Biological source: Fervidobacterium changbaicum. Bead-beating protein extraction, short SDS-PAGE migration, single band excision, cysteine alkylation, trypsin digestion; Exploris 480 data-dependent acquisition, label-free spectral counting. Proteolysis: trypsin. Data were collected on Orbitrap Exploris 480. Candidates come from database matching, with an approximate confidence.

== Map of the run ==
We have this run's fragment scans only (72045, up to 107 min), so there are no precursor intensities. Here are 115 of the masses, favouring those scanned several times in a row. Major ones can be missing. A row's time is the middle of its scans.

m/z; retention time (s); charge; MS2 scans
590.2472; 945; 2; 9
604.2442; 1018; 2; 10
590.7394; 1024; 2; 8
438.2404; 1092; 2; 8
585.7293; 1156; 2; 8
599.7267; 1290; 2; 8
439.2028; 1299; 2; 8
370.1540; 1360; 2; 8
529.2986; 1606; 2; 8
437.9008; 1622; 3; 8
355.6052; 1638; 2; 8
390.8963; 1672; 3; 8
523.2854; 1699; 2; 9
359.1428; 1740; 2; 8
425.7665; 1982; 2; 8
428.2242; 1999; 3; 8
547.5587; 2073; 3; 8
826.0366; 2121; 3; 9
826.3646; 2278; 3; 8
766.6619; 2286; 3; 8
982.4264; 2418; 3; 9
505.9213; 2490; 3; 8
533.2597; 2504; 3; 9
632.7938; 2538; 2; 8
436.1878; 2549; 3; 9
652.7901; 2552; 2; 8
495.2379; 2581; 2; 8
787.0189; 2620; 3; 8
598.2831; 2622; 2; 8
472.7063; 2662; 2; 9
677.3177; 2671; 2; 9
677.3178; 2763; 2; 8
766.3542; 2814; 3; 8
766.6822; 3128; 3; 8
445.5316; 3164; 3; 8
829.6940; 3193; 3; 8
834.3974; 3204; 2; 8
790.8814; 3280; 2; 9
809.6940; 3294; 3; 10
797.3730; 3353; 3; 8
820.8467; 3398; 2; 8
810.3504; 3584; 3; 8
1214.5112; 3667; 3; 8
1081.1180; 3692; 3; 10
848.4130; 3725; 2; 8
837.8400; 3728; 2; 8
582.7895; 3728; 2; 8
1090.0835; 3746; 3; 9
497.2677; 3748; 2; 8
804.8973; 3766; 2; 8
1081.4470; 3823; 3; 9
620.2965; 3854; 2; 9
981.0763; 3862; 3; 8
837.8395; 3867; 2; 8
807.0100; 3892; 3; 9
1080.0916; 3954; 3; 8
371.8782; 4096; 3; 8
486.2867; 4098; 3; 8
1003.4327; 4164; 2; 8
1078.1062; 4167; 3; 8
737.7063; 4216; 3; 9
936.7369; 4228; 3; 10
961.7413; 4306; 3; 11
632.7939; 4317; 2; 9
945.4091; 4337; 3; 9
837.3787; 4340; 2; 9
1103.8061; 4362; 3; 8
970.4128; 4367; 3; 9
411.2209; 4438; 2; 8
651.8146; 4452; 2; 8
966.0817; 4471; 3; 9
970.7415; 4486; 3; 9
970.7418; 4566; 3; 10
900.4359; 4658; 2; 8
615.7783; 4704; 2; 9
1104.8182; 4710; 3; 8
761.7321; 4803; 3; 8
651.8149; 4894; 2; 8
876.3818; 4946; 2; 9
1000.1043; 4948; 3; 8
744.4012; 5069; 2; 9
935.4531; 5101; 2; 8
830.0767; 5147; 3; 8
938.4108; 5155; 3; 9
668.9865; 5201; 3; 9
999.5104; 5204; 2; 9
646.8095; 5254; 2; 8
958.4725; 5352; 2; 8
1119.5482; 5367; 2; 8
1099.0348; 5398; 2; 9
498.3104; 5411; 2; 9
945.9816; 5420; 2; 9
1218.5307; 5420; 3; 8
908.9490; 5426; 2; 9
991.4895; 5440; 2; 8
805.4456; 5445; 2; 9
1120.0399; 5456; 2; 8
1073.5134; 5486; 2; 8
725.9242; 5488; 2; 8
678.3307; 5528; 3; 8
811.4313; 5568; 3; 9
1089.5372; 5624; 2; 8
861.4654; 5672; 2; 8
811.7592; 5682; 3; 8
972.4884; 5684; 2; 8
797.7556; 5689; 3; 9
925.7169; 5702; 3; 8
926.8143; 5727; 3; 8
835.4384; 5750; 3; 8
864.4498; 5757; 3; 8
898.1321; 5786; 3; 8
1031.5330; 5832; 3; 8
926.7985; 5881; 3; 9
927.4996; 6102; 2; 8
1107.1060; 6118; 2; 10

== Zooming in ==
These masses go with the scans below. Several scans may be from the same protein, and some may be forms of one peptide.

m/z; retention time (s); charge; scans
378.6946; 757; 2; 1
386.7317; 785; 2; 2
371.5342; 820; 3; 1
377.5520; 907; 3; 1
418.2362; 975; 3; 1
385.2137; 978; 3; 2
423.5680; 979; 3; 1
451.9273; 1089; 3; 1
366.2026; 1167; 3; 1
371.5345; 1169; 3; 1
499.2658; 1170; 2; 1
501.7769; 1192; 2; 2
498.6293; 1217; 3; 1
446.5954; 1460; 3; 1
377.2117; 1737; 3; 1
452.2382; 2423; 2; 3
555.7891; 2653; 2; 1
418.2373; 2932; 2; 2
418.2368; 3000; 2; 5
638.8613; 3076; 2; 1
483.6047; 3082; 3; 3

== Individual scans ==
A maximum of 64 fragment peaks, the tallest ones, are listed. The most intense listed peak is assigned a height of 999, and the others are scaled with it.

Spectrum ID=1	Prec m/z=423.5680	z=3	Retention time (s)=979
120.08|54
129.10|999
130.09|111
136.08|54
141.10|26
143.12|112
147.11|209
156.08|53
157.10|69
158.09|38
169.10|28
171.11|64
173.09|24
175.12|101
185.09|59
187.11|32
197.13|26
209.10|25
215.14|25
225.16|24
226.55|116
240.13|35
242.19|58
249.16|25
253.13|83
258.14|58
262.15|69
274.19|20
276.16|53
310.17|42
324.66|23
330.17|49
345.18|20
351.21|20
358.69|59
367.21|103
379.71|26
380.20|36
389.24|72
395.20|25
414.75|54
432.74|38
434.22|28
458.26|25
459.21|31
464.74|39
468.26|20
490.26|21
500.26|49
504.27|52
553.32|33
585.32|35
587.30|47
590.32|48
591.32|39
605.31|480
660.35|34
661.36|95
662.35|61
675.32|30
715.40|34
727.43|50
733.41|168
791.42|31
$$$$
First choice: VAVAHGM(ox)ANVKR
Assignment confidence: fairly confident, 90%
Runners-up: none close
Source protein: 4Fe-4S dicluster domain-containing protein (CBS1_09600, A0ABX5QU33)
Peaks accounted for: 143.12 [a2]; 158.09 [y1-NH3]; 171.11 [b2]; 175.12 [y1]; 242.19 [a3]; 432.74 [y8-CH4SO²⁺]; 434.22 [b9²⁺]; 464.74 [y8²⁺]; 500.26 [y9²⁺]; 553.32 [y11-CH4SO²⁺]; 585.32 [y11²⁺]; 727.43 [y7-CH4SO]; 791.42 [y7]

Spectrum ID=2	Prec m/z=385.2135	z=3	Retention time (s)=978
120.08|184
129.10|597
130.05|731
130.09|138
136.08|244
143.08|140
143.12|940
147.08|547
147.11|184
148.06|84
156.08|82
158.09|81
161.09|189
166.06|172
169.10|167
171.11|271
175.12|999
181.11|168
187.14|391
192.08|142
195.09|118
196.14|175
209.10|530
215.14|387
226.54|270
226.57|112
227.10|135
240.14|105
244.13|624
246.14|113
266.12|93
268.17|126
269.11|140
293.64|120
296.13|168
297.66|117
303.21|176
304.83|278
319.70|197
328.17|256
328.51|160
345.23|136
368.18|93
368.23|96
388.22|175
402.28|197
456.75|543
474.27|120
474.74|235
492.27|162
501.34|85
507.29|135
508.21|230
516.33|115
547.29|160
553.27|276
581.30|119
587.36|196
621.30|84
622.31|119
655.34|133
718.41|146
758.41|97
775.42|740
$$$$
First choice: AVAHGMANVKR
Assignment confidence: confident, 99%
Runners-up: none close
Source protein: 4Fe-4S dicluster domain-containing protein (CBS1_09600, A0ABX5QU33)
Peaks accounted for: 143.12 [a2]; 158.09 [y1-NH3]; 171.11 [b2]; 175.12 [y1]; 266.12 [internal AHG]; 303.21 [y2]; 304.83 [y8³⁺]; 328.51 [y9³⁺]; 388.22 [y7²⁺]; 402.28 [y3]; 456.75 [y8²⁺]; 492.27 [y9²⁺]; 516.33 [y4]; 587.36 [y5]; 718.41 [y6]; 775.42 [y7]

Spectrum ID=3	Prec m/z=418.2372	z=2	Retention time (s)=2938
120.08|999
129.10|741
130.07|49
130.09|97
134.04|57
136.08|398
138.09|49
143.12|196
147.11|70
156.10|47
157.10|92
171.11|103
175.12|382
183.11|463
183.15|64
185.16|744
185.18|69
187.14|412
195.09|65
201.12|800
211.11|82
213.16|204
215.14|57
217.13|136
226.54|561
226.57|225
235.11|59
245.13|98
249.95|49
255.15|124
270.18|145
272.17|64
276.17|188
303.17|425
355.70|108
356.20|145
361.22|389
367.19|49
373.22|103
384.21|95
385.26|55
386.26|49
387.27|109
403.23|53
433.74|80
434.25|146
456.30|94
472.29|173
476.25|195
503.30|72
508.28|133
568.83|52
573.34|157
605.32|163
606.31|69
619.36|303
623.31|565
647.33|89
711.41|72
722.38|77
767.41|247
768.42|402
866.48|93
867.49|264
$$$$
First choice: LVFDSVR
Assignment confidence: fairly confident, 95%
Runners-up: none close
Source protein: 4Fe-4S dicluster domain-containing protein (CBS1_09600, A0ABX5QU33)
Peaks accounted for: 120.08 [imm. F]; 175.12 [y1]; 185.16 [a2]; 213.16 [b2]; 361.22 [y3]; 476.25 [y4]; 623.31 [y5]; 722.38 [y6]

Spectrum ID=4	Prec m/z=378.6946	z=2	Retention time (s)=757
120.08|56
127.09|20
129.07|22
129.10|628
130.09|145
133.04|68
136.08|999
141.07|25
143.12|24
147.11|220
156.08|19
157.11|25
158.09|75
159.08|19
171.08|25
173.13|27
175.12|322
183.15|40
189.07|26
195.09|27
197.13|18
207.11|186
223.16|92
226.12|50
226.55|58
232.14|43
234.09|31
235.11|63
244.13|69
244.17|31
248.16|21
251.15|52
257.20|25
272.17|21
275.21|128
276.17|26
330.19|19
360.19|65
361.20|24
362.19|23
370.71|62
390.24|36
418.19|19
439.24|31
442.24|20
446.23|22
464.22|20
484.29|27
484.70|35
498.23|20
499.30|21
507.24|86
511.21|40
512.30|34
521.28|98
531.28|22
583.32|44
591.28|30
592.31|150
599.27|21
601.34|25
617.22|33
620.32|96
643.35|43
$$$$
First choice: no peptide assigned

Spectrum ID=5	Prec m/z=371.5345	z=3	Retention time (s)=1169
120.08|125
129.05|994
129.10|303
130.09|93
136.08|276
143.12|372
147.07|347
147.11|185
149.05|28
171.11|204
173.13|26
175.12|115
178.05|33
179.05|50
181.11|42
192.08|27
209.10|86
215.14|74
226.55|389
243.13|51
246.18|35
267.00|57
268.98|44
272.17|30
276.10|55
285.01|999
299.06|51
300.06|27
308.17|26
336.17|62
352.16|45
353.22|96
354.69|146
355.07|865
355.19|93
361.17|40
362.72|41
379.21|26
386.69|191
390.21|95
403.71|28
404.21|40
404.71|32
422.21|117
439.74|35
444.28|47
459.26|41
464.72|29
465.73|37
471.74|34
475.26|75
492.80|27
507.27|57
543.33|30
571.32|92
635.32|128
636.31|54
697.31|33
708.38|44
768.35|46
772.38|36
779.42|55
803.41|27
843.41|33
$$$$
Compared with scan 1, the neutral mass is about 156.10 Da lighter. Shared peaks include that scan's b2. Shifted by that mass, divided by the ion's charge: that scan's y7 to 635.32 (y6 here), y8²⁺ to 386.69 (y7²⁺ here), y9²⁺ to 422.21 (y8²⁺ here), y11²⁺ to 507.27 (y10²⁺ here).
First choice: VAVAHGM(ox)ANVK
Assignment confidence: confident, 99%
Runners-up: none close
Source protein: 4Fe-4S dicluster domain-containing protein (CBS1_09600, A0ABX5QU33)
Peaks accounted for: 129.10 [y1-H2O]; 130.09 [y1-NH3]; 143.12 [a2]; 147.11 [y1]; 171.11 [b2]; 246.18 [y2]; 354.69 [y7-CH4SO²⁺]; 386.69 [y7²⁺]; 390.21 [y8-CH4SO²⁺]; 422.21 [y8²⁺]; 439.74 [y9-CH4SO²⁺]; 471.74 [y9²⁺]; 475.26 [y10-CH4SO²⁺]; 507.27 [y10²⁺]; 571.32 [y6-CH4SO]; 635.32 [y6]; 708.38 [y7-CH4SO]; 772.38 [y7]; 779.42 [y8-CH4SO]; 803.41 [b9-CH4SO]; 843.41 [y8]

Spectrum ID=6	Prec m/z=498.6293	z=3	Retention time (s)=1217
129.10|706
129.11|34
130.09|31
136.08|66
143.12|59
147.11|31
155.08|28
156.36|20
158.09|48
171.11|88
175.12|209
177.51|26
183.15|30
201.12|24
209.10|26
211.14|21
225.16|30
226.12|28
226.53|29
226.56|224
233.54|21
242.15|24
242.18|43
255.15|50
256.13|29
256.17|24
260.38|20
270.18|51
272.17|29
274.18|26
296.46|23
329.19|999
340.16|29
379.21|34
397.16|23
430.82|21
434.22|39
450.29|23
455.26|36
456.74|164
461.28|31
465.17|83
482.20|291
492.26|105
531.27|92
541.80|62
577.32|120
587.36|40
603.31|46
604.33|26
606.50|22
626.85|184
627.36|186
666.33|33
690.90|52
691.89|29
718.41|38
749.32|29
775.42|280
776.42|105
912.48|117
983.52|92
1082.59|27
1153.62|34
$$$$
Against scan 2, the neutral mass is about 340.25 Da heavier. Shared peaks include scan 2's y1, y5, y6, y7, y8²⁺ and y9²⁺.
First choice: IKVAVAHGMANVKR
Assignment confidence: confident, 99%
Runners-up: none close
Source protein: 4Fe-4S dicluster domain-containing protein (CBS1_09600, A0ABX5QU33)
Peaks accounted for: 129.11 [imm. R]; 158.09 [y1-NH3]; 175.12 [y1]; 225.16 [b2-NH3]; 242.15 [internal AVA]; 242.18 [b2]; 270.18 [internal VAV]; 379.21 [internal AVAH]; 397.16 [internal AHGM]; 456.74 [y8²⁺]; 492.26 [y9²⁺]; 541.80 [y10²⁺]; 577.32 [y11²⁺]; 587.36 [y5]; 626.85 [y12²⁺]; 627.36 [y12²⁺ iso1]; 690.90 [y13²⁺]; 718.41 [y6]; 775.42 [y7]; 912.48 [y8]; 983.52 [y9]; 1082.59 [y10]; 1153.62 [y11]

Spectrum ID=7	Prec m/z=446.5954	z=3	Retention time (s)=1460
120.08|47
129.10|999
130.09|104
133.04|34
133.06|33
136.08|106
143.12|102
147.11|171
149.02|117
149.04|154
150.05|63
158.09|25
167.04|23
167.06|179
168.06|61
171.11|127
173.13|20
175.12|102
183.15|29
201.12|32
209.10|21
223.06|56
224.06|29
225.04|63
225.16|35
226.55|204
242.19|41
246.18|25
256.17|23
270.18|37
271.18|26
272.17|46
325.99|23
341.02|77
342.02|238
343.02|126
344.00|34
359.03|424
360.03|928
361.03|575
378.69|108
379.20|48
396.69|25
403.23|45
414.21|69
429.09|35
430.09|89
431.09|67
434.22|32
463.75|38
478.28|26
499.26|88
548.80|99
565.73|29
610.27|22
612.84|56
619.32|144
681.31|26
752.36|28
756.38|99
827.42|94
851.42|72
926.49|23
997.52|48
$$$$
Compared with scan 6, the neutral mass is about 156.10 Da lighter. The peaks in common include that scan's b2. Shifted by that mass, divided by the ion's charge: scan 6's y7 to 619.32 (y6 here), y8 to 756.38 (y7 here), y8²⁺ to 378.69 (y7²⁺ here), y9 to 827.42 (y8 here), y9²⁺ to 414.21 (y8²⁺ here).
First choice: IKVAVAHGMANVK
Assignment confidence: confident, 99%
Runners-up: none close
Source protein: 4Fe-4S dicluster domain-containing protein (CBS1_09600, A0ABX5QU33)
Peaks accounted for: 129.10 [y1-H2O]; 130.09 [y1-NH3]; 147.11 [y1]; 225.16 [b2-NH3]; 242.19 [b2]; 246.18 [y2]; 378.69 [y7²⁺]; 414.21 [y8²⁺]; 463.75 [y9²⁺]; 499.26 [y10²⁺]; 548.80 [y11²⁺]; 612.84 [y12²⁺]; 619.32 [y6]; 756.38 [y7]; 827.42 [y8]; 926.49 [y9]; 997.52 [y10]

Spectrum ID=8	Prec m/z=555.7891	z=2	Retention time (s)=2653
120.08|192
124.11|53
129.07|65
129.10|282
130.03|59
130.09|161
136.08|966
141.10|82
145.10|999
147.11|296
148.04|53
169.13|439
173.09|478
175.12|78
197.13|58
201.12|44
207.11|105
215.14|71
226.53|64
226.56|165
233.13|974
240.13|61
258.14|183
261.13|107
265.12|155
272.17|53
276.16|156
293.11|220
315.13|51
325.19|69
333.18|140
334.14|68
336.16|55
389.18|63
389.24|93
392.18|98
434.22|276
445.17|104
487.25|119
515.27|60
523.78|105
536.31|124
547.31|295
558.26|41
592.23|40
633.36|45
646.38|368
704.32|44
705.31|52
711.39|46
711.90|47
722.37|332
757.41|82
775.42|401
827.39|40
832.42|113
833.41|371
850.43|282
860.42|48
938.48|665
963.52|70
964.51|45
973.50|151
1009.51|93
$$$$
First choice: TAYEVLTGEK
Assignment confidence: tentative, 50%
Runners-up: TAYEVITGEK, tentative, 50%
Source protein: 4Fe-4S dicluster domain-containing protein (CBS1_09600, A0ABX5QU33)
Peaks accounted for, taking the likeliest candidate: 129.10 [y1-H2O]; 130.09 [y1-NH3]; 136.08 [imm. Y]; 145.10 [a2]; 147.11 [y1]; 173.09 [b2]; 197.13 [internal LT-H2O]; 215.14 [internal LT]; 258.14 [y2-H2O]; 265.12 [internal YE-CO]; 276.16 [y2]; 293.11 [internal YE]; 333.18 [y3]; 336.16 [b3]; 392.18 [internal YEV]; 434.22 [y4]; 547.31 [y5]; 646.38 [y6]; 757.41 [y7-H2O]; 775.42 [y7]; 938.48 [y8]; 1009.51 [y9]
Likely interfering peptide: M(ox)IQGEFLEK (2+, m/z 555.78): 261.13 [b2]; 389.18 [b3]; 389.24 [y3]; 536.31 [y4]; 722.37 [y6]; 850.43 [y7]; 963.52 [y8]

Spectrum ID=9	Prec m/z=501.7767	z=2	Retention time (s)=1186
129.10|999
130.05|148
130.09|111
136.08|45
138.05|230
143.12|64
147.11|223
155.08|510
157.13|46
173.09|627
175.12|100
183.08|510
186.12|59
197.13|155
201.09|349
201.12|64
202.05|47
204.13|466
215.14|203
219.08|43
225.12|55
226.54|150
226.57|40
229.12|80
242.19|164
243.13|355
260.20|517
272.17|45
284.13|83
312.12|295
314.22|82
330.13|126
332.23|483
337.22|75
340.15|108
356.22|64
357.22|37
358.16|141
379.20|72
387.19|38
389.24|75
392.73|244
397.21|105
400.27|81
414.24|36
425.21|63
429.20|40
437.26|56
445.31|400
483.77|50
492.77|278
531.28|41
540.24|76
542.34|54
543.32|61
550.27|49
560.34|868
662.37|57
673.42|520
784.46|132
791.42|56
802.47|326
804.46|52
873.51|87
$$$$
First choice: EAEIDIKGK
Assignment confidence: confident, 99%
Runners-up: none close
Source protein: 4Fe-4S dicluster domain-containing protein (CBS1_09600, A0ABX5QU33)
Peaks accounted for: 129.10 [y1-H2O]; 130.09 [y1-NH3]; 147.11 [y1]; 173.09 [a2]; 183.08 [b2-H2O]; 186.12 [y2-H2O]; 201.09 [b2]; 201.12 [internal ID-CO]; 204.13 [y2]; 215.14 [internal EI-CO]; 225.12 [internal EI-H2O]; 229.12 [internal ID]; 242.19 [internal IK]; 243.13 [internal EI]; 312.12 [b3-H2O]; 314.22 [y3-H2O]; 330.13 [b3]; 332.23 [y3]; 337.22 [y6²⁺]; 340.15 [internal EID-H2O]; 357.22 [internal DIK]; 358.16 [internal EID]; 392.73 [y7-H2O²⁺]; 425.21 [b4-H2O]; 429.20 [internal AEID]; 437.26 [y8²⁺]; 445.31 [y4]; 492.77 [precursor-H2O²⁺]; 540.24 [b5-H2O]; 560.34 [y5]; 673.42 [y6]; 784.46 [y7-H2O]; 802.47 [y7]; 873.51 [y8]

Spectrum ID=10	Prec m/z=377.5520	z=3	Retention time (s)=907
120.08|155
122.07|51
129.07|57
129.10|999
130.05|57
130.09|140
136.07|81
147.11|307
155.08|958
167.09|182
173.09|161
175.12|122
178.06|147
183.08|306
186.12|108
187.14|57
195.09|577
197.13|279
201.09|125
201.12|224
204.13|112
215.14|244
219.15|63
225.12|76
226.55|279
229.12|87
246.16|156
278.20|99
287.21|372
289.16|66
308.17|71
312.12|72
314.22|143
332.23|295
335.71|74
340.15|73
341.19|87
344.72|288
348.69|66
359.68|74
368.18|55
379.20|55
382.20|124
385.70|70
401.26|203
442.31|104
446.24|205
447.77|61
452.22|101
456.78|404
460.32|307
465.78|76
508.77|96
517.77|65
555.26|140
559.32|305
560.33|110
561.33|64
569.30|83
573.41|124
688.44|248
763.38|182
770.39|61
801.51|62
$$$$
Relative to scan 9, the neutral mass is about 128.10 Da heavier. Shared peaks include that scan's b2 and y1. Moved by the same mass: that scan's y2 to 332.23 (y3 here), y3 to 460.32 (y4 here), y4 to 573.41 (y5 here), y5 to 688.44 (y6 here), y6 to 801.51 (y7 here).
First choice: EAEIDIKGKK
Assignment confidence: confident, 99%
Runners-up: none close
Source protein: 4Fe-4S dicluster domain-containing protein (CBS1_09600, A0ABX5QU33)
Peaks accounted for: 129.10 [y1-H2O]; 130.09 [y1-NH3]; 147.11 [y1]; 173.09 [a2]; 183.08 [b2-H2O]; 201.09 [b2]; 287.21 [y5²⁺]; 312.12 [b3-H2O]; 314.22 [y3-H2O]; 332.23 [y3]; 335.71 [y6-H2O²⁺]; 344.72 [y6²⁺]; 401.26 [y7²⁺]; 442.31 [y4-H2O]; 456.78 [y8-H2O²⁺]; 460.32 [y4]; 465.78 [y8²⁺]; 573.41 [y5]; 688.44 [y6]; 801.51 [y7]

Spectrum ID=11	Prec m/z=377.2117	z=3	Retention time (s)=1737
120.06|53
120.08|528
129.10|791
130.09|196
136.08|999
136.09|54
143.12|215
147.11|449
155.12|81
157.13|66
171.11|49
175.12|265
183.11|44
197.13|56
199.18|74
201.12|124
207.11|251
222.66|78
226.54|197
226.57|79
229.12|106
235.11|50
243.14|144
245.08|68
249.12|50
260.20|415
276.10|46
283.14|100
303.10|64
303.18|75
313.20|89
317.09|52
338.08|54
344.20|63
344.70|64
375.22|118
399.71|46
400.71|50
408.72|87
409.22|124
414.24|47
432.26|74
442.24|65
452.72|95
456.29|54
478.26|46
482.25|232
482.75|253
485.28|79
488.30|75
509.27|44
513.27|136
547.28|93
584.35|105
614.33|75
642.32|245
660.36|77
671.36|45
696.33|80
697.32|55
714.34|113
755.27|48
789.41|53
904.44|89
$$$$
First choice: GVREAEIDIK
Assignment confidence: confident, 99%
Runners-up: none close
Source protein: 4Fe-4S dicluster domain-containing protein (CBS1_09600, A0ABX5QU33)
Peaks accounted for: 129.10 [a2]; 130.09 [y1-NH3]; 147.11 [y1]; 260.20 [y2]; 313.20 [b3]; 344.70 [y6²⁺]; 375.22 [y3]; 400.71 [y7-NH3²⁺]; 409.22 [y7²⁺]; 414.24 [a4]; 442.24 [b4]; 478.26 [y8-H2O²⁺]; 485.28 [a5]; 488.30 [y4]; 513.27 [b5]; 642.32 [b6]; 671.36 [y6-NH3]

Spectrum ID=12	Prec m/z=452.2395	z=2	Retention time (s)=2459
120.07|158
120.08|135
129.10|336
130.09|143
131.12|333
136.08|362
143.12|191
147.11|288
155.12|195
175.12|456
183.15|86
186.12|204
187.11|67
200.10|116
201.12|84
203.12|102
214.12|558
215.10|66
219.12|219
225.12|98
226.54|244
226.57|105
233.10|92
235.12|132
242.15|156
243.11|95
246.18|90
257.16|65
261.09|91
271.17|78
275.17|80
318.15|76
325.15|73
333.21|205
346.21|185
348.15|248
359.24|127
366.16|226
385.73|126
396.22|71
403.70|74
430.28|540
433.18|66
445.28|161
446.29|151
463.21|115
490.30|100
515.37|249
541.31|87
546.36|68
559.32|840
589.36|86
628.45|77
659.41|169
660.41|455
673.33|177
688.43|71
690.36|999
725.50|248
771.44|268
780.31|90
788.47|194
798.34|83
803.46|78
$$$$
First choice: GGVMEAALR
Assignment confidence: confident, 99%
Runners-up: none close
Source protein: 4Fe-4S dicluster domain-containing protein (CBS1_09600, A0ABX5QU33)
Peaks accounted for: 175.12 [y1]; 186.12 [a3]; 214.12 [b3]; 271.17 [y2-NH3]; 359.24 [y3]; 430.28 [y4]; 541.31 [y5-H2O]; 559.32 [y5]; 673.33 [y6-NH3]; 690.36 [y6]

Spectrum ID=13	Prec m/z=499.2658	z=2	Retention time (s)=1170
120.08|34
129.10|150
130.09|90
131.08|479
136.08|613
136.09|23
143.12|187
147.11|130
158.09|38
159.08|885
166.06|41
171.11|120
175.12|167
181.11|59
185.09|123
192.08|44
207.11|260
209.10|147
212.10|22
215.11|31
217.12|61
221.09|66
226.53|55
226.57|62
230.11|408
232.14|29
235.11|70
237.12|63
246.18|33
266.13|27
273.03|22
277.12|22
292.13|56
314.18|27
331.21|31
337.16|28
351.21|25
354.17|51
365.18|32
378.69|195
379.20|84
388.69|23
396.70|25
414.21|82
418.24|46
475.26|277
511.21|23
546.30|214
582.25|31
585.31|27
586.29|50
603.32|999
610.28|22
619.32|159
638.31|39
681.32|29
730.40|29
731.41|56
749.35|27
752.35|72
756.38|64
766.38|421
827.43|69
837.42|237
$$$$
Against scan 2, this peptide measures about 156.10 Da lighter. Shared peaks include that scan's b2. Shifted by that mass, divided by the ion's charge: scan 2's y2 to 147.11 (y1 here), y3 to 246.18 (y2 here), y7 to 619.32 (y6 here), y8²⁺ to 378.69 (y7²⁺ here), y9²⁺ to 414.21 (y8²⁺ here).
First choice: AVAHGMANVK
Assignment confidence: confident, 99%
Runners-up: none close
Source protein: 4Fe-4S dicluster domain-containing protein (CBS1_09600, A0ABX5QU33)
Peaks accounted for: 129.10 [y1-H2O]; 130.09 [y1-NH3]; 143.12 [a2]; 147.11 [y1]; 171.11 [b2]; 246.18 [y2]; 378.69 [y7²⁺]; 414.21 [y8²⁺]; 619.32 [y6]; 638.31 [b7]; 752.35 [b8]; 756.38 [y7]; 827.43 [y8]

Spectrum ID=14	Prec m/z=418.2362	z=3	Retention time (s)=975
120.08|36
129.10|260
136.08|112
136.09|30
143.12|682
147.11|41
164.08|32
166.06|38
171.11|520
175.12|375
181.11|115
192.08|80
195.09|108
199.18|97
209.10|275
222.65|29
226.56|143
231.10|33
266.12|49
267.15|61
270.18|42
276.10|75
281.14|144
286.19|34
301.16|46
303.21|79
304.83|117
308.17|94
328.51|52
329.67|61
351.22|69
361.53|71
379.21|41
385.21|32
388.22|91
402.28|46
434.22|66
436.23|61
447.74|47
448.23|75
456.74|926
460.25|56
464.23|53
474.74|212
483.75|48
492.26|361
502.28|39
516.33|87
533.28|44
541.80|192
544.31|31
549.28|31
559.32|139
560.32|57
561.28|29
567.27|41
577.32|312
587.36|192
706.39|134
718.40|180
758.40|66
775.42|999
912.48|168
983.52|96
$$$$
Relative to scan 1, this peptide measures about 16.00 Da lighter. Shared peaks include scan 1's b2 and y1. Moved by the same mass, divided by the ion's charge: scan 1's y7 to 775.42, y8²⁺ to 456.74, y9²⁺ to 492.26, y11²⁺ to 577.32.
First choice: VAVAHGMANVKR
Assignment confidence: confident, 99%
Runners-up: none close
Source protein: 4Fe-4S dicluster domain-containing protein (CBS1_09600, A0ABX5QU33)
Peaks accounted for: 143.12 [a2]; 171.11 [b2]; 175.12 [y1]; 181.11 [internal AH-CO]; 195.09 [internal HG]; 209.10 [internal AH]; 266.12 [internal AHG]; 270.18 [b3]; 286.19 [y2-NH3]; 303.21 [y2]; 308.17 [internal VAH]; 328.51 [y9³⁺]; 361.53 [y10³⁺]; 379.21 [internal AVAH]; 388.22 [y7²⁺]; 402.28 [y3]; 448.23 [y8-NH3²⁺]; 456.74 [y8²⁺]; 483.75 [y9-NH3²⁺]; 492.26 [y9²⁺]; 516.33 [y4]; 533.28 [y10-NH3²⁺]; 541.80 [y10²⁺]; 577.32 [y11²⁺]; 587.36 [y5]; 718.40 [y6]; 758.40 [y7-NH3]; 775.42 [y7]; 912.48 [y8]; 983.52 [y9]

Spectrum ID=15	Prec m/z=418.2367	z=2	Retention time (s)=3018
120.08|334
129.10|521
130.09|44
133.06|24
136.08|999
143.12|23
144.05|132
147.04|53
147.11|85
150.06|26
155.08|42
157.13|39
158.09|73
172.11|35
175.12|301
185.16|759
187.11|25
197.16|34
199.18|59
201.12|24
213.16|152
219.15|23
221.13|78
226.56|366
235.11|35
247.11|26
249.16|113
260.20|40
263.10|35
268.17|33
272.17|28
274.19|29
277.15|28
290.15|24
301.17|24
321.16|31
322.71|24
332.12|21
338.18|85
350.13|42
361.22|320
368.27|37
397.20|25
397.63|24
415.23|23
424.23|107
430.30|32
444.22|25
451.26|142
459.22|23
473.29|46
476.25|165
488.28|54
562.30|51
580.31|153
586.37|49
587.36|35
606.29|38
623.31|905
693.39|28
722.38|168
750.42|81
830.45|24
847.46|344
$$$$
Same precursor as scan 3. Shared peaks include scan 3's b2, y1, y3, y4, y5 and y6.
First choice: LVFDSVR
Assignment confidence: confident, 99%
Runners-up: none close
Source protein: 4Fe-4S dicluster domain-containing protein (CBS1_09600, A0ABX5QU33)
Peaks accounted for: 120.08 [imm. F]; 158.09 [y1-NH3]; 175.12 [y1]; 185.16 [a2]; 187.11 [internal SV]; 213.16 [b2]; 235.11 [internal FD-CO]; 263.10 [internal FD]; 274.19 [y2]; 332.12 [internal FDS-H2O]; 350.13 [internal FDS]; 361.22 [y3]; 459.22 [y4-NH3]; 476.25 [y4]; 606.29 [y5-NH3]; 623.31 [y5]; 722.38 [y6]

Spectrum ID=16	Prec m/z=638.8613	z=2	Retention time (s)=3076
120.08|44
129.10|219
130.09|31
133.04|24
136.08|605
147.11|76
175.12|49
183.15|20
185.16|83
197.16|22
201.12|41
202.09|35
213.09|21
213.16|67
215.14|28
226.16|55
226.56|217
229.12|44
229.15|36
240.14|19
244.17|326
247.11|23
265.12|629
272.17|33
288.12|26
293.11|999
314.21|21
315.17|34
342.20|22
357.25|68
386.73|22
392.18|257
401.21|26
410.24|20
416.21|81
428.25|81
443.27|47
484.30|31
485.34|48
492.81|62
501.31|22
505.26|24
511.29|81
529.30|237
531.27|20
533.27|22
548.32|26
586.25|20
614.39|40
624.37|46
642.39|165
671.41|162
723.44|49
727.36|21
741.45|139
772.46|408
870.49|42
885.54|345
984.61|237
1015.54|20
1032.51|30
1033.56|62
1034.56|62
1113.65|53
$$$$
First choice: YEVLTGEKLPK
Assignment confidence: tentative, 50%
Runners-up: YEVITGEKLPK, tentative, 50%
Source protein: 4Fe-4S dicluster domain-containing protein (CBS1_09600, A0ABX5QU33)
Peaks accounted for, taking the likeliest candidate: 129.10 [y1-H2O]; 130.09 [y1-NH3]; 136.08 [imm. Y]; 147.11 [y1]; 185.16 [internal VL-CO]; 201.12 [internal EV-CO]; 213.16 [internal VL]; 215.14 [internal LT]; 226.16 [y2-H2O]; 229.12 [internal EV]; 244.17 [y2]; 265.12 [a2]; 288.12 [internal TGE]; 293.11 [b2]; 314.21 [internal VLT]; 315.17 [internal GEK]; 357.25 [y3]; 386.73 [y7²⁺]; 392.18 [b3]; 401.21 [internal LTGE]; 416.21 [internal TGEK]; 428.25 [internal GEKL]; 443.27 [y8²⁺]; 485.34 [y4]; 492.81 [y9²⁺]; 505.26 [b4]; 548.32 [y10-H2O²⁺]; 614.39 [y5]; 671.41 [y6]; 772.46 [y7]; 885.54 [y8]; 984.61 [y9]; 1015.54 [b9-H2O]; 1033.56 [b9]; 1034.56 [b9 iso1]; 1113.65 [y10]

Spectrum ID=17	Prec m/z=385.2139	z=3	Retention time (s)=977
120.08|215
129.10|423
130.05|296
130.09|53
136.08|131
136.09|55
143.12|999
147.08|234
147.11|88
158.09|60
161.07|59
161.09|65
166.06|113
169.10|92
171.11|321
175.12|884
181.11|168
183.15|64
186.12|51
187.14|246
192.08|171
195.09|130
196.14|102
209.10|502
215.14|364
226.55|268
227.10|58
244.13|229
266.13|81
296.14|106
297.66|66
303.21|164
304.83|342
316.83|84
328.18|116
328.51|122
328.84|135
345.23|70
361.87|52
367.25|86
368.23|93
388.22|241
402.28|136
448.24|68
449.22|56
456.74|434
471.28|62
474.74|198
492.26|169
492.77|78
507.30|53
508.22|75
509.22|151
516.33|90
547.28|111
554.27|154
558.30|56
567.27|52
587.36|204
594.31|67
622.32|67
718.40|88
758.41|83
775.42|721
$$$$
Same precursor as scan 2 and at about the same time. Shared peaks include scan 2's y5, y6, y7, y7²⁺, y8²⁺, y8³⁺, y9²⁺ and y9³⁺.
First choice: AVAHGMANVKR
Assignment confidence: confident, 99%
Runners-up: none close
Source protein: 4Fe-4S dicluster domain-containing protein (CBS1_09600, A0ABX5QU33)
Peaks accounted for: 143.12 [a2]; 158.09 [y1-NH3]; 171.11 [b2]; 175.12 [y1]; 181.11 [internal AH-CO]; 195.09 [internal HG]; 209.10 [internal AH]; 266.13 [internal AHG]; 303.21 [y2]; 304.83 [y8³⁺]; 328.51 [y9³⁺]; 328.84 [y9³⁺ iso1]; 388.22 [y7²⁺]; 402.28 [y3]; 448.24 [y8-NH3²⁺]; 456.74 [y8²⁺]; 492.26 [y9²⁺]; 516.33 [y4]; 567.27 [b6]; 587.36 [y5]; 718.40 [y6]; 775.42 [y7]

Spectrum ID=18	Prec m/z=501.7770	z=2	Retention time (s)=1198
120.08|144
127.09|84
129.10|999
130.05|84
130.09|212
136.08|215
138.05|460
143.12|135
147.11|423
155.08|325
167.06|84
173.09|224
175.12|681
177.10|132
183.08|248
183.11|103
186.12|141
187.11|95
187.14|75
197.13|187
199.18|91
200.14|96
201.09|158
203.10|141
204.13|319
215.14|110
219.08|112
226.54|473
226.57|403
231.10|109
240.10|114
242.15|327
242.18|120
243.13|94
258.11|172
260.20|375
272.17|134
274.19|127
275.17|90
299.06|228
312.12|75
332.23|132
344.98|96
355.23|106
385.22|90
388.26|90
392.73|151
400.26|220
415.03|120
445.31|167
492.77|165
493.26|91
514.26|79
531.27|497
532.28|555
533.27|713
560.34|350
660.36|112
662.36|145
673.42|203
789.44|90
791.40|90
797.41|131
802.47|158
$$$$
The same precursor as scan 9 and at about the same time. Recurring here: scan 9's b2, y1, y2, y3, y4, y5, y6 and y7.
First choice: EAEIDIKGK
Assignment confidence: confident, 99%
Runners-up: none close
Source protein: 4Fe-4S dicluster domain-containing protein (CBS1_09600, A0ABX5QU33)
Peaks accounted for: 129.10 [y1-H2O]; 130.09 [y1-NH3]; 147.11 [y1]; 173.09 [a2]; 183.08 [b2-H2O]; 186.12 [y2-H2O]; 187.11 [y2-NH3]; 201.09 [b2]; 204.13 [y2]; 312.12 [b3-H2O]; 332.23 [y3]; 392.73 [y7-H2O²⁺]; 445.31 [y4]; 492.77 [precursor-H2O²⁺]; 493.26 [precursor-NH3²⁺]; 560.34 [y5]; 673.42 [y6]; 802.47 [y7]

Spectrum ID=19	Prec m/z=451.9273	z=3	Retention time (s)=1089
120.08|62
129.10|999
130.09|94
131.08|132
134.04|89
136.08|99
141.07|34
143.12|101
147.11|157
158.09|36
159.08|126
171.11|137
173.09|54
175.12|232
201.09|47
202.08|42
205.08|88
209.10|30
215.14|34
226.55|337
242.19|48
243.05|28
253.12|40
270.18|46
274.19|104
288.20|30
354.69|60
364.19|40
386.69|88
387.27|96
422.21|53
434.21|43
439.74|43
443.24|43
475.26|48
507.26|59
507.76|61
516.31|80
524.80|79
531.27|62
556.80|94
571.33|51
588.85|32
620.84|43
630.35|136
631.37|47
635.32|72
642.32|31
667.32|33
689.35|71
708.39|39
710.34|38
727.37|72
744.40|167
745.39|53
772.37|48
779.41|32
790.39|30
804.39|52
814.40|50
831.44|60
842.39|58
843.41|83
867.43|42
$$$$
Compared with scan 7, the neutral mass is about 16.00 Da heavier. The peaks in common include scan 7's b2 and y1. Shifted by that mass, divided by the ion's charge: that scan's y6 to 635.32, y7 to 772.37, y7²⁺ to 386.69, y8 to 843.41, y8²⁺ to 422.21.
First choice: IKVAVAHGM(ox)ANVK
Assignment confidence: confident, 99%
Runners-up: none close
Source protein: 4Fe-4S dicluster domain-containing protein (CBS1_09600, A0ABX5QU33)
Peaks accounted for: 129.10 [y1-H2O]; 130.09 [y1-NH3]; 147.11 [y1]; 242.19 [b2]; 354.69 [y7-CH4SO²⁺]; 386.69 [y7²⁺]; 422.21 [y8²⁺]; 475.26 [y10-CH4SO²⁺]; 507.26 [y10²⁺]; 507.76 [y10²⁺ iso1]; 524.80 [y11-CH4SO²⁺]; 556.80 [y11²⁺]; 588.85 [y12-CH4SO²⁺]; 620.84 [y12²⁺]; 635.32 [y6]; 772.37 [y7]; 779.41 [y8-CH4SO]; 843.41 [y8]

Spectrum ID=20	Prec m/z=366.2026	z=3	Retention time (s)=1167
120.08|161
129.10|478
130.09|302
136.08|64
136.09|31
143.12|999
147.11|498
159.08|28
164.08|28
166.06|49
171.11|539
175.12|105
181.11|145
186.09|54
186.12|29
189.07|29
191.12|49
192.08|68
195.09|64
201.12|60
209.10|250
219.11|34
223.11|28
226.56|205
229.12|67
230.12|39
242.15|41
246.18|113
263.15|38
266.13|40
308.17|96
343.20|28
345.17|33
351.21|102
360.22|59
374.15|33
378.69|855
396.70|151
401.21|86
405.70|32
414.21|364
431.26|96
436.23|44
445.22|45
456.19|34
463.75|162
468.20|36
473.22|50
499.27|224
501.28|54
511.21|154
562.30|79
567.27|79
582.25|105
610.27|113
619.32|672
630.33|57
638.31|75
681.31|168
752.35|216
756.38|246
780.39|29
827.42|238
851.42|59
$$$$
Against scan 5, the neutral mass is about 16.00 Da lighter. The peaks in common include that scan's b2, y1 and y2. Moved by the same mass, divided by the ion's charge: that scan's y6 to 619.32, y7 to 756.38, y7²⁺ to 378.69, y8 to 827.42, y8²⁺ to 414.21.
First choice: VAVAHGMANVK
Assignment confidence: confident, 99%
Runners-up: none close
Source protein: 4Fe-4S dicluster domain-containing protein (CBS1_09600, A0ABX5QU33)
Peaks accounted for: 129.10 [y1-H2O]; 130.09 [y1-NH3]; 143.12 [a2]; 147.11 [y1]; 171.11 [b2]; 181.11 [internal AH-CO]; 186.09 [internal AN]; 189.07 [internal GM]; 195.09 [internal HG]; 209.10 [internal AH]; 242.15 [internal AVA]; 246.18 [y2]; 266.13 [internal AHG]; 308.17 [internal VAH]; 343.20 [y3-NH3]; 360.22 [y3]; 374.15 [internal GMAN]; 378.69 [y7²⁺]; 405.70 [y8-NH3²⁺]; 414.21 [y8²⁺]; 431.26 [y4]; 463.75 [y9²⁺]; 499.27 [y10²⁺]; 562.30 [y5]; 619.32 [y6]; 756.38 [y7]; 827.42 [y8]; 851.42 [b9]

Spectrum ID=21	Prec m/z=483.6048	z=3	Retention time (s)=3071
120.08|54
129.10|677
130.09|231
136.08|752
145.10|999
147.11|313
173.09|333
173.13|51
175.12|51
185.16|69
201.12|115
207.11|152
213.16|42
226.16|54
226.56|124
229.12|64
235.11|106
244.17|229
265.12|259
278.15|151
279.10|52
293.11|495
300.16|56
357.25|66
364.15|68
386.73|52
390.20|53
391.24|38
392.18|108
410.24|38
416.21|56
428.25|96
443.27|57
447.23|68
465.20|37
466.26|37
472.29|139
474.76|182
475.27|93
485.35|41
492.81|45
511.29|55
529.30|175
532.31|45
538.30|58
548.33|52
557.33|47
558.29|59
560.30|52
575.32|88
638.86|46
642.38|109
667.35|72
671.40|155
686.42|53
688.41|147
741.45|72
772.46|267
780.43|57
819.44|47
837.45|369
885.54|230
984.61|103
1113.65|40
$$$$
First choice: TAYEVLTGEKLPK
Assignment confidence: tentative, 50%
Runners-up: TAYEVITGEKLPK, tentative, 50%
Source protein: 4Fe-4S dicluster domain-containing protein (CBS1_09600, A0ABX5QU33)
Peaks accounted for, taking the likeliest candidate: 129.10 [y1-H2O]; 130.09 [y1-NH3]; 136.08 [imm. Y]; 145.10 [a2]; 147.11 [y1]; 173.09 [b2]; 185.16 [internal VL-CO]; 201.12 [internal EV-CO]; 207.11 [internal AY-CO]; 213.16 [internal VL]; 226.16 [y2-H2O]; 229.12 [internal EV]; 235.11 [internal AY]; 244.17 [y2]; 265.12 [internal YE-CO]; 293.11 [internal YE]; 357.25 [y3]; 364.15 [internal AYE]; 386.73 [y7²⁺]; 392.18 [internal YEV]; 416.21 [internal TGEK]; 443.27 [y8²⁺]; 465.20 [b4]; 485.35 [y4]; 492.81 [y9²⁺]; 548.33 [y10-H2O²⁺]; 557.33 [y10²⁺]; 638.86 [y11²⁺]; 671.40 [y6]; 772.46 [y7]; 885.54 [y8]; 984.61 [y9]; 1113.65 [y10]
Likely interfering peptide: KGIEFLMK (2+, m/z 483.28): 278.15 [y2]; 391.24 [y3]; 428.25 [b4]; 538.30 [y4]; 575.32 [b5]; 667.35 [y5]; 688.41 [b6]; 780.43 [y6]; 819.44 [b7]; 837.45 [y7]

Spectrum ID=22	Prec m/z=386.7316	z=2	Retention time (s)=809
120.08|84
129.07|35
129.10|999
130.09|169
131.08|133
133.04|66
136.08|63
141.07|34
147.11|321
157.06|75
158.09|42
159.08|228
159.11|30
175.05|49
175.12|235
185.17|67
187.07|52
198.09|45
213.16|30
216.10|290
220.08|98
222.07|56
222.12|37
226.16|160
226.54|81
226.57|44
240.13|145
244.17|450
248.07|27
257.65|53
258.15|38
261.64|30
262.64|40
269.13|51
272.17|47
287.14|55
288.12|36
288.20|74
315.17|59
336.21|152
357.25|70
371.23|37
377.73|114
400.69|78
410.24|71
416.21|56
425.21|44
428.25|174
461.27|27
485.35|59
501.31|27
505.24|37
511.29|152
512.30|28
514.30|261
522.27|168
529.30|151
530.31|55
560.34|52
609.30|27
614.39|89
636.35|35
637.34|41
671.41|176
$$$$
First choice: TGEKLPK
Assignment confidence: confident, 99%
Runners-up: none close
Source protein: 4Fe-4S dicluster domain-containing protein (CBS1_09600, A0ABX5QU33)
Peaks accounted for: 129.10 [y1-H2O]; 130.09 [y1-NH3]; 131.08 [a2]; 141.07 [b2-H2O]; 147.11 [y1]; 159.08 [b2]; 226.16 [y2-H2O]; 244.17 [y2]; 288.12 [b3]; 315.17 [internal GEK]; 336.21 [y6²⁺]; 357.25 [y3]; 371.23 [internal EKL]; 377.73 [precursor-H2O²⁺]; 416.21 [b4]; 428.25 [internal GEKL]; 485.35 [y4]; 501.31 [a5]; 511.29 [b5-H2O]; 529.30 [b5]; 614.39 [y5]; 671.41 [y6]

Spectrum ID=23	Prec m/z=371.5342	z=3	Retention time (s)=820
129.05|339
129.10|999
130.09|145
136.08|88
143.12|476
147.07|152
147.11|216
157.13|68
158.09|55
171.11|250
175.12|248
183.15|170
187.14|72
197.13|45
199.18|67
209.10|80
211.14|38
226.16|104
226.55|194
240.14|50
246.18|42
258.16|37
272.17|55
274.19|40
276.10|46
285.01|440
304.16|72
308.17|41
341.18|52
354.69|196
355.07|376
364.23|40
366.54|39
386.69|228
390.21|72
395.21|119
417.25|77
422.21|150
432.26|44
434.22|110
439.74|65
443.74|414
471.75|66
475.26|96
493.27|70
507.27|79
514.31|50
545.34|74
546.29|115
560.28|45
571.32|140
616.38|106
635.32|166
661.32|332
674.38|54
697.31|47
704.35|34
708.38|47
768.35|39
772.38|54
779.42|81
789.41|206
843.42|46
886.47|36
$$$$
The same precursor as scan 5, but 6 min earlier. Recurring here: scan 5's y2, y6, y7, y7²⁺, y8, y8²⁺, y9²⁺ and y10²⁺.
First choice: VAVAHGM(ox)ANVK
Assignment confidence: confident, 99%
Runners-up: none close
Source protein: 4Fe-4S dicluster domain-containing protein (CBS1_09600, A0ABX5QU33)
Peaks accounted for: 129.10 [y1-H2O]; 130.09 [y1-NH3]; 143.12 [a2]; 147.11 [y1]; 171.11 [b2]; 246.18 [y2]; 276.10 [internal GM(ox)A]; 308.17 [internal VAH]; 354.69 [y7-CH4SO²⁺]; 386.69 [y7²⁺]; 390.21 [y8-CH4SO²⁺]; 422.21 [y8²⁺]; 439.74 [y9-CH4SO²⁺]; 471.75 [y9²⁺]; 475.26 [y10-CH4SO²⁺]; 507.27 [y10²⁺]; 571.32 [y6-CH4SO]; 635.32 [y6]; 708.38 [y7-CH4SO]; 772.38 [y7]; 843.42 [y8]
Likely interfering peptide: KVPKDEIER (3+, m/z 371.88): 175.12 [y1]; 304.16 [y2]; 417.25 [y3]; 546.29 [y4]; 661.32 [y5]; 789.41 [y6]; 886.47 [y7]

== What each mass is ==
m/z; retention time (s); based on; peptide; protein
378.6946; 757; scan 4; unknown; -
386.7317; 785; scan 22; TGEKLPK; 4Fe-4S dicluster domain-containing protein (A0ABX5QU33)
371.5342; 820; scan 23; VAVAHGM(ox)ANVK; 4Fe-4S dicluster domain-containing protein (A0ABX5QU33)
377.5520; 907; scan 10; EAEIDIKGKK; 4Fe-4S dicluster domain-containing protein (A0ABX5QU33)
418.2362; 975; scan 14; VAVAHGMANVKR; 4Fe-4S dicluster domain-containing protein (A0ABX5QU33)
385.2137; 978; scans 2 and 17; AVAHGMANVKR; 4Fe-4S dicluster domain-containing protein (A0ABX5QU33)
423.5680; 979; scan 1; VAVAHGM(ox)ANVKR; 4Fe-4S dicluster domain-containing protein (A0ABX5QU33)
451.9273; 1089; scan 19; IKVAVAHGM(ox)ANVK; 4Fe-4S dicluster domain-containing protein (A0ABX5QU33)
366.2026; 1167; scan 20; VAVAHGMANVK; 4Fe-4S dicluster domain-containing protein (A0ABX5QU33)
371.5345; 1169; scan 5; VAVAHGM(ox)ANVK; 4Fe-4S dicluster domain-containing protein (A0ABX5QU33)
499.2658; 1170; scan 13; AVAHGMANVK; 4Fe-4S dicluster domain-containing protein (A0ABX5QU33)
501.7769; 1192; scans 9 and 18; EAEIDIKGK; 4Fe-4S dicluster domain-containing protein (A0ABX5QU33)
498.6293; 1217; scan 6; IKVAVAHGMANVKR; 4Fe-4S dicluster domain-containing protein (A0ABX5QU33)
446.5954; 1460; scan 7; IKVAVAHGMANVK; 4Fe-4S dicluster domain-containing protein (A0ABX5QU33)
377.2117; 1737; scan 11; GVREAEIDIK; 4Fe-4S dicluster domain-containing protein (A0ABX5QU33)
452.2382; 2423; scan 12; GGVMEAALR; 4Fe-4S dicluster domain-containing protein (A0ABX5QU33)
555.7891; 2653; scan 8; TAYEVLTGEK (I or L uncertain); 4Fe-4S dicluster domain-containing protein (A0ABX5QU33)
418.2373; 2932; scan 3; LVFDSVR; 4Fe-4S dicluster domain-containing protein (A0ABX5QU33)
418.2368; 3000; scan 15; LVFDSVR; 4Fe-4S dicluster domain-containing protein (A0ABX5QU33)
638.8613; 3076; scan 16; YEVLTGEKLPK (I or L uncertain); 4Fe-4S dicluster domain-containing protein (A0ABX5QU33)
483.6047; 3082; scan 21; TAYEVLTGEKLPK (I or L uncertain); 4Fe-4S dicluster domain-containing protein (A0ABX5QU33)

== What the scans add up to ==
- Scans 1, 2, 3, 5, 6, 7, 8, 9, 10, 11, 12, 13, 14, 15, 16, 17, 18, 19, 20, 21, 22 and 23: 15 peptides of 4Fe-4S dicluster domain-containing protein (CBS1_09600, A0ABX5QU33). These scans cover residues 422-450 and 454-480 of its 588 residues.